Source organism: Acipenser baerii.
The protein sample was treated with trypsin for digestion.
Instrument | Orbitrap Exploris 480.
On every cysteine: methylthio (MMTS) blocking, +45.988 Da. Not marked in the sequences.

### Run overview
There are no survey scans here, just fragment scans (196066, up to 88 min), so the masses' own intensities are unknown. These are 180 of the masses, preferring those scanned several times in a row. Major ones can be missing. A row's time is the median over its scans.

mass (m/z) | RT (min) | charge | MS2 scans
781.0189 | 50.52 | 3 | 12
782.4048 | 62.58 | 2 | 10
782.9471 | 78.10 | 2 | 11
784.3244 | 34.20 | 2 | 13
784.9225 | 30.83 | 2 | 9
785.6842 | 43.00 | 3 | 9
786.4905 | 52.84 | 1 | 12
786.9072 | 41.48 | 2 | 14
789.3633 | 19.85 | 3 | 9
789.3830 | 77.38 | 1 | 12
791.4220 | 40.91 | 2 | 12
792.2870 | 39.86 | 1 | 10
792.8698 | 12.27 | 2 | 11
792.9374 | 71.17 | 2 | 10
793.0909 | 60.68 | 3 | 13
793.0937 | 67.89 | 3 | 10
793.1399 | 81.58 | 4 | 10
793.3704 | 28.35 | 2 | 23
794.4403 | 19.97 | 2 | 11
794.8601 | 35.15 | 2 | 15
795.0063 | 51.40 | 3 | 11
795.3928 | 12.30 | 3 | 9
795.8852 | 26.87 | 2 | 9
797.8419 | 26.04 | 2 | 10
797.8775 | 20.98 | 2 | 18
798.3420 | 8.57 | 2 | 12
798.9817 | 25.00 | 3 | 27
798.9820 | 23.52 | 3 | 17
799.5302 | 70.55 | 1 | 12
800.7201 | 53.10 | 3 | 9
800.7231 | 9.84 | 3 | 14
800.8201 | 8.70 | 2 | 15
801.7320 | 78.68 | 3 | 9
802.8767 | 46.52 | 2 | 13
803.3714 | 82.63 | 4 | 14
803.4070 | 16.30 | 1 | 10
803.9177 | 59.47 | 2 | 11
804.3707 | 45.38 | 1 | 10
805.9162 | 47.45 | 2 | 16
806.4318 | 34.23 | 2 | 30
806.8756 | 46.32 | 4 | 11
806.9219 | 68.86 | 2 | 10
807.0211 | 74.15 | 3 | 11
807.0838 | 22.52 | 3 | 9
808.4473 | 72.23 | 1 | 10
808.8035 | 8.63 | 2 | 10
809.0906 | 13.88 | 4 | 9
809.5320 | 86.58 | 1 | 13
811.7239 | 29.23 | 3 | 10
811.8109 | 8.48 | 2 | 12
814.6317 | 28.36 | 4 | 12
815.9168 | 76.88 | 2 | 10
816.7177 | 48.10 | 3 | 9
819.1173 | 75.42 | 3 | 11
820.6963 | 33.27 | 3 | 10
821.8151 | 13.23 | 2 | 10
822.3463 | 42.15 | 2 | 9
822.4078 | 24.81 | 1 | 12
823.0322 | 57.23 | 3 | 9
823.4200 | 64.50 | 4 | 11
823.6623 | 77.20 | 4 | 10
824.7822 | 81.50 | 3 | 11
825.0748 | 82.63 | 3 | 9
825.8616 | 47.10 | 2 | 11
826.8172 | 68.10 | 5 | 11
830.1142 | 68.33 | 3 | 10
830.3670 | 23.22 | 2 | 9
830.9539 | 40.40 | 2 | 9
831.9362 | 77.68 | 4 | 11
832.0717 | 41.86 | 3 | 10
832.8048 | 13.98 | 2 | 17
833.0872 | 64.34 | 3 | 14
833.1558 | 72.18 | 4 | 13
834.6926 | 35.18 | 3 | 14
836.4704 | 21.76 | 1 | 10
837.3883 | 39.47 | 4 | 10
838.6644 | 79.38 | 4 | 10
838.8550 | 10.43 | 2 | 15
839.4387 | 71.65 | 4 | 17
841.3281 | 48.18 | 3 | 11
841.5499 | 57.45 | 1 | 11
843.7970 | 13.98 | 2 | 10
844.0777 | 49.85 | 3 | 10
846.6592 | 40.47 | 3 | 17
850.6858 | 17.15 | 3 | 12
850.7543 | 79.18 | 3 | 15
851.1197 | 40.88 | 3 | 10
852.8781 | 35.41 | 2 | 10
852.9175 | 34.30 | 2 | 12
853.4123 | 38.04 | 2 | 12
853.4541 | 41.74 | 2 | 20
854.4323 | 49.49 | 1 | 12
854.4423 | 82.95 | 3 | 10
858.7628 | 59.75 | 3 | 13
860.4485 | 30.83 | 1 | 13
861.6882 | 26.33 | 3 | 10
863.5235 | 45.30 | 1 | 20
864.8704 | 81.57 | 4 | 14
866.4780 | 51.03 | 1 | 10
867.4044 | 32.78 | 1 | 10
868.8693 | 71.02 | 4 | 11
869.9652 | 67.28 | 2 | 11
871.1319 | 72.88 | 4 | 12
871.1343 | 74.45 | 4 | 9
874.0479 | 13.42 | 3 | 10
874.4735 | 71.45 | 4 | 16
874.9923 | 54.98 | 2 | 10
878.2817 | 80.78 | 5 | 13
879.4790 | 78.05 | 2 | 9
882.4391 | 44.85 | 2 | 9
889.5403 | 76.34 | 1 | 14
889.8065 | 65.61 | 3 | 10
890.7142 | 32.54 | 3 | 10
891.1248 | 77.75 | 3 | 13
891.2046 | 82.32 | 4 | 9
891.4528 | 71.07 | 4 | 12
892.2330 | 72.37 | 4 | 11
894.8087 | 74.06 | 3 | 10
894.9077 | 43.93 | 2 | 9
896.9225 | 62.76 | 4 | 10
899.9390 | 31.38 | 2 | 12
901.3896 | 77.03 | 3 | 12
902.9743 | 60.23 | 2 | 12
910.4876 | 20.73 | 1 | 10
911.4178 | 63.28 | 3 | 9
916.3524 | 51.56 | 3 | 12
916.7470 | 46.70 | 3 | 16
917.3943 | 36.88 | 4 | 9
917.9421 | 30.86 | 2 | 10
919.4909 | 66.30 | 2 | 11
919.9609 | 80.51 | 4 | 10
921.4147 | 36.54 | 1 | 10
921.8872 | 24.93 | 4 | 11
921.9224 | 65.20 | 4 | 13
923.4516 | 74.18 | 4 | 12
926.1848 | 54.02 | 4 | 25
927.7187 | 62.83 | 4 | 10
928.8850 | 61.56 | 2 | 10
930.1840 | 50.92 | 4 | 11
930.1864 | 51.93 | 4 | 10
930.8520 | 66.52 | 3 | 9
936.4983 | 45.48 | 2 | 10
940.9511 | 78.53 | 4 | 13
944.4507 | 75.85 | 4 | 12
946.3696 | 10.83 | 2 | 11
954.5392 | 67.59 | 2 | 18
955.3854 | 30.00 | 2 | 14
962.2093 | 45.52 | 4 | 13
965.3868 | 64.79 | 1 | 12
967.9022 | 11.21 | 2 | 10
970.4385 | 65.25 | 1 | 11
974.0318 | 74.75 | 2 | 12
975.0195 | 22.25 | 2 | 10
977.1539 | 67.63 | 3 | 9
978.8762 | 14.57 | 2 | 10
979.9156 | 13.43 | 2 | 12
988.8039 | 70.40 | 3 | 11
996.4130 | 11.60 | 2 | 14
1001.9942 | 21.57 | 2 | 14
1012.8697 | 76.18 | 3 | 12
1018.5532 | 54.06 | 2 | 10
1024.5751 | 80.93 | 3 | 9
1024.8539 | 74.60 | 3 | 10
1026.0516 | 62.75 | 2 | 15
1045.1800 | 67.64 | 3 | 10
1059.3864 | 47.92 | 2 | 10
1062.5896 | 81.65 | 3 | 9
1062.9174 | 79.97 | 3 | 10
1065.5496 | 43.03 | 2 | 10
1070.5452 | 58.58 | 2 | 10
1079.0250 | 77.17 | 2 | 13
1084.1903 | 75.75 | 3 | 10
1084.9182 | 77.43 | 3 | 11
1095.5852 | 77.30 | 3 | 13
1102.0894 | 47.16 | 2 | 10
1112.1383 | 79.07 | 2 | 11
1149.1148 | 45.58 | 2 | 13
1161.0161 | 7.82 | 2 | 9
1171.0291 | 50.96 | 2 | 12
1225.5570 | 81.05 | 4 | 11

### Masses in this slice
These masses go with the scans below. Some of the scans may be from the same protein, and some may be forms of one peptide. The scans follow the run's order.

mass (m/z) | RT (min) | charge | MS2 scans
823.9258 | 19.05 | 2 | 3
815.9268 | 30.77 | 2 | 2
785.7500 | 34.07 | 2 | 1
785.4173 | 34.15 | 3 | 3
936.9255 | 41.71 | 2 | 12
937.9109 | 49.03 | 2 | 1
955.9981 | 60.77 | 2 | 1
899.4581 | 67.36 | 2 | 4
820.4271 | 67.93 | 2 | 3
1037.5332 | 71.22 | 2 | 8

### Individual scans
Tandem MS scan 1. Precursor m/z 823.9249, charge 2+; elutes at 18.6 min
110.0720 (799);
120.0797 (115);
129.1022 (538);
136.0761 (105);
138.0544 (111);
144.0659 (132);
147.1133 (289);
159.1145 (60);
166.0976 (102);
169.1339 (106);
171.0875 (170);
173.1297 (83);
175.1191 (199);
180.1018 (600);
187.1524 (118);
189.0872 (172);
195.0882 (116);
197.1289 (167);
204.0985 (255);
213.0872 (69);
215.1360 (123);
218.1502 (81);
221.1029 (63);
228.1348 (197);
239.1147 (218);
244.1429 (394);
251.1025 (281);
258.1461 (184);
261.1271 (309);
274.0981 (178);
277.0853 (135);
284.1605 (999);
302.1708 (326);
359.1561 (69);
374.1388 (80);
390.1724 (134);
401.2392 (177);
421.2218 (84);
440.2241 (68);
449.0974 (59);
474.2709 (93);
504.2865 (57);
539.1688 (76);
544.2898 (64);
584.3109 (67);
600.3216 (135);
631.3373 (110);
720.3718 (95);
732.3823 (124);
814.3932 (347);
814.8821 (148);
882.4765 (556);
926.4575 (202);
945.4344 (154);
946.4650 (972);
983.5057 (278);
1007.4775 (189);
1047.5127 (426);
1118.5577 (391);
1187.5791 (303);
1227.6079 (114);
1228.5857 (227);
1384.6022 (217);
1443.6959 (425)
Best candidate: STLVQATPEM[Oxidation]VQQAK
Est. probability: 0.99
What each peak is: 129.1022 y1-H2O, 147.1133 y1, 189.0872 b2, 218.1502 y2, 284.1605 b3-H2O, 302.1708 b3, 374.1388 int. PEM[Oxidation], 401.2392 b4, 474.2709 y4, 720.3718 y6, 946.4650 y8, 1047.5127 y9, 1118.5577 y10, 1228.5857 y11-H2O

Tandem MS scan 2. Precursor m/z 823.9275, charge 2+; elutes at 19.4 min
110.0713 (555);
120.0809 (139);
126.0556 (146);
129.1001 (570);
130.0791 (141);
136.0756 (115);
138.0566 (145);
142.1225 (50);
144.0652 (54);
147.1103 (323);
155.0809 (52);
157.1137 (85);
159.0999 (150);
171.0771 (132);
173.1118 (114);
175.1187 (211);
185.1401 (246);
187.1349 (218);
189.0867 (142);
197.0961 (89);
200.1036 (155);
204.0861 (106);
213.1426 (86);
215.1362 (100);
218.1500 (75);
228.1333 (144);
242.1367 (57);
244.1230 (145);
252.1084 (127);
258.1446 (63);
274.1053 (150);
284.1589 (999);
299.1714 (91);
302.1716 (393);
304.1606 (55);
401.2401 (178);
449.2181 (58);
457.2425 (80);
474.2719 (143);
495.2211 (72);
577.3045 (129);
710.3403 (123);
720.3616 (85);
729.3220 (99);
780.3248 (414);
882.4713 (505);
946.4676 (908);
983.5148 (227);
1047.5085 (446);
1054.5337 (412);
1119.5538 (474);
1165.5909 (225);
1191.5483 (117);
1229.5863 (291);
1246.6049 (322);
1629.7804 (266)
The same precursor as scan 1. Recurring here: that scan's b3, b4, y1, y2, y4, y6, y8 and y9.
Best candidate: STLVQATPEM[Oxidation]VQQAK
Est. probability: 0.99
What each peak is: 147.1103 y1, 171.0771 b2-H2O, 189.0867 b2, 218.1500 y2, 284.1589 b3-H2O, 299.1714 int. VQA, 302.1716 b3, 401.2401 b4, 457.2425 y4-NH3, 474.2719 y4, 720.3616 y6, 729.3220 int. PEM[Oxidation]VQQ, 882.4713 y8-CH4SO, 946.4676 y8, 983.5148 y9-CH4SO, 1047.5085 y9, 1229.5863 y11-NH3, 1246.6049 y11

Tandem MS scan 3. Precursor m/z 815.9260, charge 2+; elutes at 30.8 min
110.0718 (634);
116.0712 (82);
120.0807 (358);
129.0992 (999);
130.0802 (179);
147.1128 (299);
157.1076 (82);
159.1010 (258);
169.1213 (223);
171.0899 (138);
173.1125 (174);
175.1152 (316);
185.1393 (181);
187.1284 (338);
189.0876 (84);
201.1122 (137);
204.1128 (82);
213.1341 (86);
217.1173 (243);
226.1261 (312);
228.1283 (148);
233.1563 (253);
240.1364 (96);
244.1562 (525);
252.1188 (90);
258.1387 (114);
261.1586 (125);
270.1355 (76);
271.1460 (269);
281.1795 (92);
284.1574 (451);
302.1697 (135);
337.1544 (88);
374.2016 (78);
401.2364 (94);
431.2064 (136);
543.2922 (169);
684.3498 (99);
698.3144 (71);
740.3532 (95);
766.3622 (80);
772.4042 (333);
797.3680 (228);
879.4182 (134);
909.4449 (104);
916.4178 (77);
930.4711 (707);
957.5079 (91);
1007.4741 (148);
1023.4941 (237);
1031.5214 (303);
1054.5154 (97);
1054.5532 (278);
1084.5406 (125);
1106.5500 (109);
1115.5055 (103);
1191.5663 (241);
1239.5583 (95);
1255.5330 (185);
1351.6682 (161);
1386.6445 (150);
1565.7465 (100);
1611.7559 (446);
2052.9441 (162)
Compared with scan 1, this peptide measures about 16.00 Da lighter. Recurring here: scan 1's b2, b3, b4 and y1. Shifted by that mass: that scan's y8 to 930.4711, y9 to 1031.5214.
Best candidate: STLVQATPEMVQQAK
Est. probability: 0.99
What each peak is: 147.1128 y1, 189.0876 b2, 284.1574 b3-H2O, 302.1697 b3, 401.2364 b4, 684.3498 b7-NH3, 772.4042 y14^2+, 930.4711 y8, 1031.5214 y9, 1084.5406 y10-H2O

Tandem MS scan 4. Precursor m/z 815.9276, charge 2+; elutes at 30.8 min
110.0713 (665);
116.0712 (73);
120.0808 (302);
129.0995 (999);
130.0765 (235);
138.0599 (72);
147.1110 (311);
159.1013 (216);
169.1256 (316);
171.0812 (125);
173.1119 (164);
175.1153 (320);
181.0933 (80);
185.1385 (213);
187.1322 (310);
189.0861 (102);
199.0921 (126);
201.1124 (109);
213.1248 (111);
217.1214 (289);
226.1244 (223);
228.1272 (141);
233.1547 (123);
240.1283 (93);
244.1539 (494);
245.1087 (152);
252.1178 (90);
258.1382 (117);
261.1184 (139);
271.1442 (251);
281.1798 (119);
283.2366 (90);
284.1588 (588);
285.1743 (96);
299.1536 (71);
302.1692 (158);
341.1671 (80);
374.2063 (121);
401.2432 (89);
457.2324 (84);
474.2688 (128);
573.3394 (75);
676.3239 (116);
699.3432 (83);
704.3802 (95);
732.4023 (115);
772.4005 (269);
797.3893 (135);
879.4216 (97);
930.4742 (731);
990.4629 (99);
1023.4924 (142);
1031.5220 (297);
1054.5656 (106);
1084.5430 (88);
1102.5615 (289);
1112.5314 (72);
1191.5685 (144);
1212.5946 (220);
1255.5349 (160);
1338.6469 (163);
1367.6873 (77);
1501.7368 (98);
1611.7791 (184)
The same precursor as scan 3 and at about the same time. Shared peaks include that scan's b2, b3, b4, y1, y8, y9 and y14^2+.
Best candidate: STLVQATPEMVQQAK
Est. probability: 0.99
What each peak is: 147.1110 y1, 189.0861 b2, 284.1588 b3-H2O, 302.1692 b3, 401.2432 b4, 457.2324 y4-NH3, 474.2688 y4, 573.3394 y5, 704.3802 y6, 772.4005 y14^2+, 930.4742 y8, 1031.5220 y9, 1084.5430 y10-H2O, 1102.5615 y10, 1212.5946 y11-H2O

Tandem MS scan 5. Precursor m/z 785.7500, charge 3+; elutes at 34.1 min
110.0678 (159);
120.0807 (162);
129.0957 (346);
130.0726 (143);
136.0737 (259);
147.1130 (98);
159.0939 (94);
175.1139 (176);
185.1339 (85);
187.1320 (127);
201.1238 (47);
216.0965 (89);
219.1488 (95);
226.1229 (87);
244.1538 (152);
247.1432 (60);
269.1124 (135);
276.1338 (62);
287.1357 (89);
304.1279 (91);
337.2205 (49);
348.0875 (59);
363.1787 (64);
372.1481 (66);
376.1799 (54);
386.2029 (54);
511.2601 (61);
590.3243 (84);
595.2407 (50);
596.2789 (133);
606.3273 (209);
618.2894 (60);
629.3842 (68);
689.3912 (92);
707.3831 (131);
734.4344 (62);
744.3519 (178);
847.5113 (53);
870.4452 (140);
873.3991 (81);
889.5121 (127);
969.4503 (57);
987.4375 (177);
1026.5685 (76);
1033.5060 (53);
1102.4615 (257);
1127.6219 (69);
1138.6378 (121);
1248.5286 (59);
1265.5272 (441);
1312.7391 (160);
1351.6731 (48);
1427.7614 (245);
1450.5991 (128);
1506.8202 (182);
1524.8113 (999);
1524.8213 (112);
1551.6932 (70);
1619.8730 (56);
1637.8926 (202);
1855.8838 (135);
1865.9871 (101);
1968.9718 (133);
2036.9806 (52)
Best candidate: VFNQEVLPN[Deamidated]GKTHSIVGTAVSR isolated at M+1
Est. probability: 0.80
Competing matches: anything else, probability 0.20
What each peak is: 120.0807 immonium F, 219.1488 a2, 247.1432 b2, 372.1481 int. NQE, 590.3243 y6, 618.2894 b5, 689.3912 y7, 889.5121 y9, 1026.5685 y10, 1127.6219 y11, 1312.7391 y13, 1427.7614 y14, 1506.8202 y15-H2O, 1524.8113 y15, 1619.8730 y16-H2O, 1637.8926 y16, 1865.9871 y18

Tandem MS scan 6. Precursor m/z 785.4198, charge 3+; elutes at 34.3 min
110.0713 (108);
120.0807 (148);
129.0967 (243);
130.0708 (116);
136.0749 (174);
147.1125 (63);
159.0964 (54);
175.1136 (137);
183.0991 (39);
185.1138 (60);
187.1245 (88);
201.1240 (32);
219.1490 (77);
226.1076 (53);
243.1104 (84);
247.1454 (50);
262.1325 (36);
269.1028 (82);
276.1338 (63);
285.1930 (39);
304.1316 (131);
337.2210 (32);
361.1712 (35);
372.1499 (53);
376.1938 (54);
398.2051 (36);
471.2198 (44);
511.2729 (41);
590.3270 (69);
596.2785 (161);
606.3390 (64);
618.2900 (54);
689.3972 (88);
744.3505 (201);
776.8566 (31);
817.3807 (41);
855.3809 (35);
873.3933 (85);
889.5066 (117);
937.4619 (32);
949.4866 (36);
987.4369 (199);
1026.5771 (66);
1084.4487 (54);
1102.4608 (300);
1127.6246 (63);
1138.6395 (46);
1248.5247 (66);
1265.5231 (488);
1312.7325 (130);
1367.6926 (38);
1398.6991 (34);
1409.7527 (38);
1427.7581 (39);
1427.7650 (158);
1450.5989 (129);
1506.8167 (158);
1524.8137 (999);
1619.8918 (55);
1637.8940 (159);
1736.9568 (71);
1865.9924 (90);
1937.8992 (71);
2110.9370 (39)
Best candidate: VFNQEVLPN[Deamidated]GKTHSIVGTAVSR
Est. probability: 0.98
What each peak is: 110.0713 immonium H, 120.0807 immonium F, 219.1490 a2, 247.1454 b2, 372.1499 int. NQE, 398.2051 int. PN[Deamidated]GK, 471.2198 int. NQEV, 590.3270 y6, 618.2900 b5, 689.3972 y7, 889.5066 y9, 1026.5771 y10, 1127.6246 y11, 1312.7325 y13, 1409.7527 y14-H2O, 1427.7581 y14, 1506.8167 y15-H2O, 1524.8137 y15, 1619.8918 y16-H2O, 1637.8940 y16, 1736.9568 y17, 1865.9924 y18

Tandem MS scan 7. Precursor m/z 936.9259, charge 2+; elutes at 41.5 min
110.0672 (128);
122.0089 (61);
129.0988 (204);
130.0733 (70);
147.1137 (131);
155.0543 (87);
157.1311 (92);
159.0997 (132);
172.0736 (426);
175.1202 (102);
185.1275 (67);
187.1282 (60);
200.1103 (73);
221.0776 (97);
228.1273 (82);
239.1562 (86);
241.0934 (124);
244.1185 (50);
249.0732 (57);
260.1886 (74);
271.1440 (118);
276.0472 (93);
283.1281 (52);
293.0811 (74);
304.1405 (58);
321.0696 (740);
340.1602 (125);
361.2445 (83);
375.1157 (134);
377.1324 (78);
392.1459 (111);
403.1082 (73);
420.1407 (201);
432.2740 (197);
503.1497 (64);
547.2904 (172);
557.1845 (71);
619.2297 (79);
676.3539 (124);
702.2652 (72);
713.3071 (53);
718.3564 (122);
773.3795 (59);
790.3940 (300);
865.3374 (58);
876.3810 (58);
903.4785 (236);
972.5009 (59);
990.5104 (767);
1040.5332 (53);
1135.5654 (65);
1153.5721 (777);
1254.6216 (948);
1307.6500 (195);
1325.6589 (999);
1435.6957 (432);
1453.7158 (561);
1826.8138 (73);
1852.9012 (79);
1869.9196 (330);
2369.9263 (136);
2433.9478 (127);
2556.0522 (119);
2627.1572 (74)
Best candidate: GNCVQATYSLNEDATIK
Est. probability: 0.99
What each peak is: 147.1137 y1, 172.0736 b2, 221.0776 int. CV-CO, 249.0732 int. CV, 321.0696 b3, 361.2445 y3, 377.1324 int. CVQ, 403.1082 b4-NH3, 420.1407 b4, 619.2297 b6, 676.3539 y6, 702.2652 b7-H2O, 718.3564 y13-H2O^2+, 790.3940 y7, 865.3374 b8-H2O, 903.4785 y8, 972.5009 y9-H2O, 990.5104 y9, 1135.5654 y10-H2O, 1153.5721 y10, 1254.6216 y11, 1307.6500 y12-H2O, 1325.6589 y12, 1435.6957 y13-H2O, 1453.7158 y13

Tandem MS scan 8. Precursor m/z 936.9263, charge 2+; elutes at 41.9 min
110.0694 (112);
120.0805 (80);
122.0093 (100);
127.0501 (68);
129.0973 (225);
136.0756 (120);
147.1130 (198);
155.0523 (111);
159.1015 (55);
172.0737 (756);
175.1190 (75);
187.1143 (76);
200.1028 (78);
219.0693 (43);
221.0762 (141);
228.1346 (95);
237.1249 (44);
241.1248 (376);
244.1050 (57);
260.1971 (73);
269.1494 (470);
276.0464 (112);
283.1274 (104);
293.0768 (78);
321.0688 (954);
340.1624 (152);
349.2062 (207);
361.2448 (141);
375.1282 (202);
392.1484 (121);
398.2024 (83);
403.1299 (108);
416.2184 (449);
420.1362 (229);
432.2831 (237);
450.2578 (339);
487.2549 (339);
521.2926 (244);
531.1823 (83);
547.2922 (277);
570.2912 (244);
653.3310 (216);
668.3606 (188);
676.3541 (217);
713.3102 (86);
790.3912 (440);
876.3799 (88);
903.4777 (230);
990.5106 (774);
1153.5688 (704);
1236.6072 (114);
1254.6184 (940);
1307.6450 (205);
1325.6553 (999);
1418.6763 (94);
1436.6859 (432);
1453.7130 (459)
Same precursor as scan 7 and at about the same time. Recurring here: that scan's y6, y7, y8, y9, y10, y11, y12 and y13.
Best candidate: GNCVQATYSLNEDATIK
Est. probability: 0.99
What each peak is: 136.0756 immonium Y, 147.1130 y1, 172.0737 b2, 200.1028 int. QA, 228.1346 int. VQ, 260.1971 y2, 293.0768 a3, 321.0688 b3, 361.2448 y3, 420.1362 b4, 432.2831 y4, 487.2549 y9-NH3^2+, 676.3541 y6, 790.3912 y7, 903.4777 y8, 990.5106 y9, 1153.5688 y10, 1236.6072 y11-H2O, 1254.6184 y11, 1307.6450 y12-H2O, 1325.6553 y12, 1436.6859 y13-NH3, 1453.7130 y13

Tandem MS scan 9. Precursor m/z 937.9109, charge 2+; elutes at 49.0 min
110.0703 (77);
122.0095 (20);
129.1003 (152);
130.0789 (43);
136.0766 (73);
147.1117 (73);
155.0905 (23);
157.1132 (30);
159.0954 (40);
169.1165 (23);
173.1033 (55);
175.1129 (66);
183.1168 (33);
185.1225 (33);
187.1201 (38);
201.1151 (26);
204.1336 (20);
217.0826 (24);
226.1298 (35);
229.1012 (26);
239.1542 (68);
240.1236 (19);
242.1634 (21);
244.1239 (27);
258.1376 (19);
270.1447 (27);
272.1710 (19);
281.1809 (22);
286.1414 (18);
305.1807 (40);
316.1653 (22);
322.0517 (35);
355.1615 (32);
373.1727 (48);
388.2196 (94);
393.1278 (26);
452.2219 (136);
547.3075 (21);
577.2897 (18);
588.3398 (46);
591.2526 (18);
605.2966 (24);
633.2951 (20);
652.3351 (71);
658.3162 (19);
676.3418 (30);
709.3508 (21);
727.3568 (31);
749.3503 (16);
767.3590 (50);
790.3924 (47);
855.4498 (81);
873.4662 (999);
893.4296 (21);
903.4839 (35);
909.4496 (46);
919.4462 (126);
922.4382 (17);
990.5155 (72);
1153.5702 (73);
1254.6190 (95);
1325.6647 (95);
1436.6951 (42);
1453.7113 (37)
Best candidate: GN[Deamidated]CVQATYSLNEDATIK isolated at M+1
Est. probability: 0.85
Competing matches: anything else, probability 0.15
What each peak is: 129.1003 y1-H2O, 136.0766 immonium Y, 147.1117 y1, 322.0517 b3, 547.3075 y5, 577.2897 y10^2+, 676.3418 y6, 727.3568 y13^2+, 790.3924 y7, 903.4839 y8, 990.5155 y9, 1153.5702 y10, 1254.6190 y11, 1325.6647 y12, 1436.6951 y13-NH3, 1453.7113 y13

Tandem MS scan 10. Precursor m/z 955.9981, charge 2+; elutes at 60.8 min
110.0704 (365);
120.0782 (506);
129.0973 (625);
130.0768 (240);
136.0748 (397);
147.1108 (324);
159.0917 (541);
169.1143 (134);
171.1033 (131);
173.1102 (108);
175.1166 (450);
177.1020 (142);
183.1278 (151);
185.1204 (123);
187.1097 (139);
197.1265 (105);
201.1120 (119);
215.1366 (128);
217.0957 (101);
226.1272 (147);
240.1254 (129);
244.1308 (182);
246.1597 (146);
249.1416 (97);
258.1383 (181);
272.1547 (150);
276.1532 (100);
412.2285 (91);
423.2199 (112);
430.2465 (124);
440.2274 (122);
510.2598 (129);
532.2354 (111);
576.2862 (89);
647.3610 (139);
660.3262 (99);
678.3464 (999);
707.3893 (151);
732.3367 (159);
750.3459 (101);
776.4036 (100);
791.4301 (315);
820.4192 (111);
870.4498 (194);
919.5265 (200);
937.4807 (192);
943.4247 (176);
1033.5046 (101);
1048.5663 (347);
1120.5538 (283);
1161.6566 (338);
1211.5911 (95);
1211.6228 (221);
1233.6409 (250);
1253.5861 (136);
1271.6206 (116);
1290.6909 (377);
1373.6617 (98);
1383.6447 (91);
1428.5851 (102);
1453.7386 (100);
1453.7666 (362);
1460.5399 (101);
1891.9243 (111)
Best candidate: LGTWYEIEKLPASFEK
Est. probability: 0.99
What each peak is: 120.0782 immonium F, 136.0748 immonium Y, 147.1108 y1, 159.0917 immonium W, 276.1532 y2, 423.2199 y3, 440.2274 b4-H2O, 510.2598 y4, 660.3262 y6-H2O, 678.3464 y6, 732.3367 b6-H2O, 750.3459 b6, 791.4301 y7, 820.4192 y13^2+, 919.5265 y8, 1048.5663 y9, 1120.5538 b9, 1161.6566 y10, 1233.6409 b10, 1290.6909 y11, 1453.7666 y12

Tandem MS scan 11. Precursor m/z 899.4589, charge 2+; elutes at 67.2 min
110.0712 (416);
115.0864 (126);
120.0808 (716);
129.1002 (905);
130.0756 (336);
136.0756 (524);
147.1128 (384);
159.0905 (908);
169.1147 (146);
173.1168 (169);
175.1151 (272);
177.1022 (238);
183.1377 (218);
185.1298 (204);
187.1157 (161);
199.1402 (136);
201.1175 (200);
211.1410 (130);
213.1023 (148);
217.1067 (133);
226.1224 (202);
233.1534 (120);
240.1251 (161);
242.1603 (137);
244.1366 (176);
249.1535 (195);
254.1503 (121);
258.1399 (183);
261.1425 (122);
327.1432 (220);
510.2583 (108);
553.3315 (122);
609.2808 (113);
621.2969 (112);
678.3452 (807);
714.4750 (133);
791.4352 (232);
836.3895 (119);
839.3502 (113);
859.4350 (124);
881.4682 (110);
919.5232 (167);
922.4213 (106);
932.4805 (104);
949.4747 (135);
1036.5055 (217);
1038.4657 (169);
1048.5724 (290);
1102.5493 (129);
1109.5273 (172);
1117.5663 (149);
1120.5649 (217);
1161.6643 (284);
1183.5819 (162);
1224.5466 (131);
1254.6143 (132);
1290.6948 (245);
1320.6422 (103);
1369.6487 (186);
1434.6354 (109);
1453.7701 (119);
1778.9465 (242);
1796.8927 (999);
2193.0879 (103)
Relative to scan 10, this peptide measures about 113.08 Da lighter. Recurring here: scan 10's y4, y6, y7, y8, y9, y10, y11 and y12. Moved by the same mass: that scan's b10 to 1120.5649 (b9 here).
Best candidate: GTWYEIEKLPASFEK
Est. probability: 0.99
What each peak is: 120.0808 immonium F, 136.0756 immonium Y, 147.1128 y1, 159.0905 immonium W, 258.1399 y2-H2O, 327.1432 b3-H2O, 510.2583 y4, 678.3452 y6, 791.4352 y7, 919.5232 y8, 1048.5724 y9, 1102.5493 b9-H2O, 1120.5649 b9, 1161.6643 y10, 1290.6948 y11, 1453.7701 y12

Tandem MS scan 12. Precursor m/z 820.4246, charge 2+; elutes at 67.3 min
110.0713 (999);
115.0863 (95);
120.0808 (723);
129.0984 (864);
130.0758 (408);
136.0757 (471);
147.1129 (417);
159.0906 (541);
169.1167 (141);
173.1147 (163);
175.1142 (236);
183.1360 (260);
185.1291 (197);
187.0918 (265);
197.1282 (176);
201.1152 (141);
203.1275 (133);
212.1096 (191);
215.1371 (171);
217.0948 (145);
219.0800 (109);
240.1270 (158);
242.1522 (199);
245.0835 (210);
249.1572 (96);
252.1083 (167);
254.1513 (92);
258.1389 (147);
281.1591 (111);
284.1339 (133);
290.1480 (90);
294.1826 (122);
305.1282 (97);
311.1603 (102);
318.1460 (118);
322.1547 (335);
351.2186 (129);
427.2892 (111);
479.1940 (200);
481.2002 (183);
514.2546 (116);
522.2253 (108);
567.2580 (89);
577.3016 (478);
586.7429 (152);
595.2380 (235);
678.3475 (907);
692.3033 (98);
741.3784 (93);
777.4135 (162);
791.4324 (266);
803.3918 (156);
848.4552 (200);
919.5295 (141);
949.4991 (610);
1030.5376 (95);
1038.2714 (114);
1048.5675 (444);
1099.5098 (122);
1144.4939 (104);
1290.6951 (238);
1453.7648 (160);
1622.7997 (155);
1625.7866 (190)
Against scan 11, this peptide measures about 158.07 Da lighter. Shared peaks include scan 11's y1, y6, y7, y8, y9, y11 and y12.
Best candidate: WYEIEKLPASFEK
Est. probability: 0.98
What each peak is: 120.0808 immonium F, 136.0757 immonium Y, 147.1129 y1, 159.0906 immonium W, 322.1547 a2, 479.1940 b3, 678.3475 y6, 791.4324 y7, 919.5295 y8, 1048.5675 y9, 1290.6951 y11, 1453.7648 y12

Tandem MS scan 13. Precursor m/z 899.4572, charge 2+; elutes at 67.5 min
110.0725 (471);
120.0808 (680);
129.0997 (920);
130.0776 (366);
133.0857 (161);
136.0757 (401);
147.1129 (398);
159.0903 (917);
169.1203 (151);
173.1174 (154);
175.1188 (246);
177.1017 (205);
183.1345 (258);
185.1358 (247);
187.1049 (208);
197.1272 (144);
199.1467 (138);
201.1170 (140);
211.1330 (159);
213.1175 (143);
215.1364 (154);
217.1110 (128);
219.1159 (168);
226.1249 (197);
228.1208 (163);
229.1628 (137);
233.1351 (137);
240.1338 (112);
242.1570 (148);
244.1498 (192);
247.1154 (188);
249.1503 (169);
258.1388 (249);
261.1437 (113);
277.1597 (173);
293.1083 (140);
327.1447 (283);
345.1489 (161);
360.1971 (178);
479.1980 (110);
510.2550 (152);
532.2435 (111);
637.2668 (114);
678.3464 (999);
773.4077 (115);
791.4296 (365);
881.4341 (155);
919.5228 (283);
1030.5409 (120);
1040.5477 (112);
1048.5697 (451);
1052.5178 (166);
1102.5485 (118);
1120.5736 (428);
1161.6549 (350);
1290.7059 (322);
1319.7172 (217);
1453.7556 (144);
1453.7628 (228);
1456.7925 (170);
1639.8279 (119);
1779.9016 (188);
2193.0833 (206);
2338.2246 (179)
The same precursor as scan 11 and at about the same time. The peaks in common include that scan's y4, y6, y7, y8, y9, y10, y11 and y12.
Best candidate: GTWYEIEKLPASFEK
Est. probability: 0.99
What each peak is: 120.0808 immonium F, 136.0757 immonium Y, 147.1129 y1, 159.0903 immonium W, 327.1447 b3-H2O, 510.2550 y4, 532.2435 int. PASFE, 637.2668 b5, 678.3464 y6, 773.4077 y7-H2O, 791.4296 y7, 919.5228 y8, 1030.5409 y9-H2O, 1048.5697 y9, 1102.5485 b9-H2O, 1120.5736 b9, 1161.6549 y10, 1290.7059 y11, 1453.7556 y12, 1639.8279 y13

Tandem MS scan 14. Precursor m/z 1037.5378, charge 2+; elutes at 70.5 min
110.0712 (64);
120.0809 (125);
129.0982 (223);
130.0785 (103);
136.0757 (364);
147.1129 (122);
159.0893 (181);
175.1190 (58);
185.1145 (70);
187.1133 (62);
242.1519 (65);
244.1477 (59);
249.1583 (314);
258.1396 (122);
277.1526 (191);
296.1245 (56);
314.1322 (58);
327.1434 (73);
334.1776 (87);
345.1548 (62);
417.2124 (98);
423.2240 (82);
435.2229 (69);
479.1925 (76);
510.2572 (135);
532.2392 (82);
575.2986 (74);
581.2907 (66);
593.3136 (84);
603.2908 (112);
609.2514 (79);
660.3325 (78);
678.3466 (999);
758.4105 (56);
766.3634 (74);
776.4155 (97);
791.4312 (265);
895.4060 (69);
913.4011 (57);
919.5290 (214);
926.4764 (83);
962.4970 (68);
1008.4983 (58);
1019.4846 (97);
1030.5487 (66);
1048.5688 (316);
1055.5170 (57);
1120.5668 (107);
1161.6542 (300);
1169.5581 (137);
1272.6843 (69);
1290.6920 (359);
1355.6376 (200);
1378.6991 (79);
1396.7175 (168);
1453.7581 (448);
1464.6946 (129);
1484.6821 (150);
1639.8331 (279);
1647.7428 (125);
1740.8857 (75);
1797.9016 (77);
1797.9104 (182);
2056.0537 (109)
Against scan 10, the neutral mass is about 163.08 Da heavier. Recurring here: scan 10's y4, y6, y7, y8, y9, y10, y11 and y12. Moved by the same mass: scan 10's b10 to 1396.7175 (b11 here).
Best candidate: YLGTWYEIEKLPASFEK
Est. probability: 0.99
What each peak is: 120.0809 immonium F, 136.0757 immonium Y, 147.1129 y1, 159.0893 immonium W, 249.1583 a2, 277.1526 b2, 327.1434 int. GTW-H2O, 334.1776 b3, 345.1548 int. GTW, 417.2124 b4-H2O, 423.2240 y3, 435.2229 b4, 479.1925 int. WYE, 510.2572 y4, 532.2392 int. PASFE, 581.2907 y5, 603.2908 b5-H2O, 660.3325 y6-H2O, 678.3466 y6, 766.3634 b6-H2O, 791.4312 y7, 895.4060 b7-H2O, 913.4011 b7, 919.5290 y8, 1030.5487 y9-H2O, 1048.5688 y9, 1161.6542 y10, 1272.6843 y11-H2O, 1290.6920 y11, 1378.6991 b11-H2O, 1396.7175 b11, 1453.7581 y12, 1639.8331 y13, 1740.8857 y14, 1797.9016 y15

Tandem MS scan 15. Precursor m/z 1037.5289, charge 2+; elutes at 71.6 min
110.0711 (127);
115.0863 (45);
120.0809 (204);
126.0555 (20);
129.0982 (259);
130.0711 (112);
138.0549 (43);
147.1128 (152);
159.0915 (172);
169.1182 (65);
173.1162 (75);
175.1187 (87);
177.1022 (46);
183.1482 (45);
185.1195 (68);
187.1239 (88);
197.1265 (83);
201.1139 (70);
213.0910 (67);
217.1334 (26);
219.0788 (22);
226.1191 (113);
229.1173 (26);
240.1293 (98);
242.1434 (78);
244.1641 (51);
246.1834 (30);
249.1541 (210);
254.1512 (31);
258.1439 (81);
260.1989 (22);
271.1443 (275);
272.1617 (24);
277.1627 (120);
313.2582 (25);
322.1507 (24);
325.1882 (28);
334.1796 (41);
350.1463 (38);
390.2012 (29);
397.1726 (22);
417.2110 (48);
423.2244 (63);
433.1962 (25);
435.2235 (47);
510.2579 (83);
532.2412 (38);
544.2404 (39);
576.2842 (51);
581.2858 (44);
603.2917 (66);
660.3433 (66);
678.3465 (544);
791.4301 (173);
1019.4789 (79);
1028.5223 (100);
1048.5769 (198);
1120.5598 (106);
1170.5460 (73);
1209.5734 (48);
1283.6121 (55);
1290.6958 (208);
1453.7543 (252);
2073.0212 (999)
Same precursor as scan 14. Recurring here: scan 14's y3, y4, y5, y6, y7, y9, y11 and y12.
Best candidate: YLGTWYEIEKLPASFEK
Est. probability: 0.99
What each peak is: 120.0809 immonium F, 147.1128 y1, 159.0915 immonium W, 254.1512 int. LGT-H2O, 258.1439 y2-H2O, 272.1617 int. LGT, 334.1796 b3, 417.2110 b4-H2O, 423.2244 y3, 435.2235 b4, 510.2579 y4, 532.2412 int. PASFE, 581.2858 y5, 603.2917 b5-H2O, 660.3433 y6-H2O, 678.3465 y6, 791.4301 y7, 1028.5223 parent-H2O^2+, 1048.5769 y9, 1290.6958 y11, 1453.7543 y12

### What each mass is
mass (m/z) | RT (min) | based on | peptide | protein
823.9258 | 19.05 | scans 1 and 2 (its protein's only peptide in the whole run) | STLVQATPEM[Oxidation]VQQAK | ITIH3 (rests on one peptide)
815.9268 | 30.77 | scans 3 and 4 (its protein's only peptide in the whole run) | STLVQATPEMVQQAK | ITIH3 (rests on one peptide)
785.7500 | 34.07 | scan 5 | VFNQEVLPN[Deamidated]GKTHSIVGTAVSR isolated at M+1 (uncertain) | Apolipoprotein D (A0A662YZ15), if the peptide is right
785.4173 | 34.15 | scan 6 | VFNQEVLPN[Deamidated]GKTHSIVGTAVSR | Apolipoprotein D (A0A662YZ15)
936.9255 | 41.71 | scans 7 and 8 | GNCVQATYSLNEDATIK | Apolipoprotein D (A0A662YZ15)
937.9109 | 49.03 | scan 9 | GN[Deamidated]CVQATYSLNEDATIK isolated at M+1 | Apolipoprotein D (A0A662YZ15)
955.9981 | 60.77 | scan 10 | LGTWYEIEKLPASFEK | Apolipoprotein D (A0A662YZ15)
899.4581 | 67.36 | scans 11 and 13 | GTWYEIEKLPASFEK | Apolipoprotein D (A0A662YZ15)
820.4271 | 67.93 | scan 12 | WYEIEKLPASFEK | Apolipoprotein D (A0A662YZ15)
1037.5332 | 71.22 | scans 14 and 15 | YLGTWYEIEKLPASFEK | Apolipoprotein D (A0A662YZ15)

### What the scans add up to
- Scans 6, 7, 8, 9, 10, 11, 12, 13, 14 and 15: 6 peptides of Apolipoprotein D (EOD39_8669, A0A662YZ15, Acipenser ruthenus). These scans cover residues 67-122 of its 431 residues. Scan 5 may belong here too.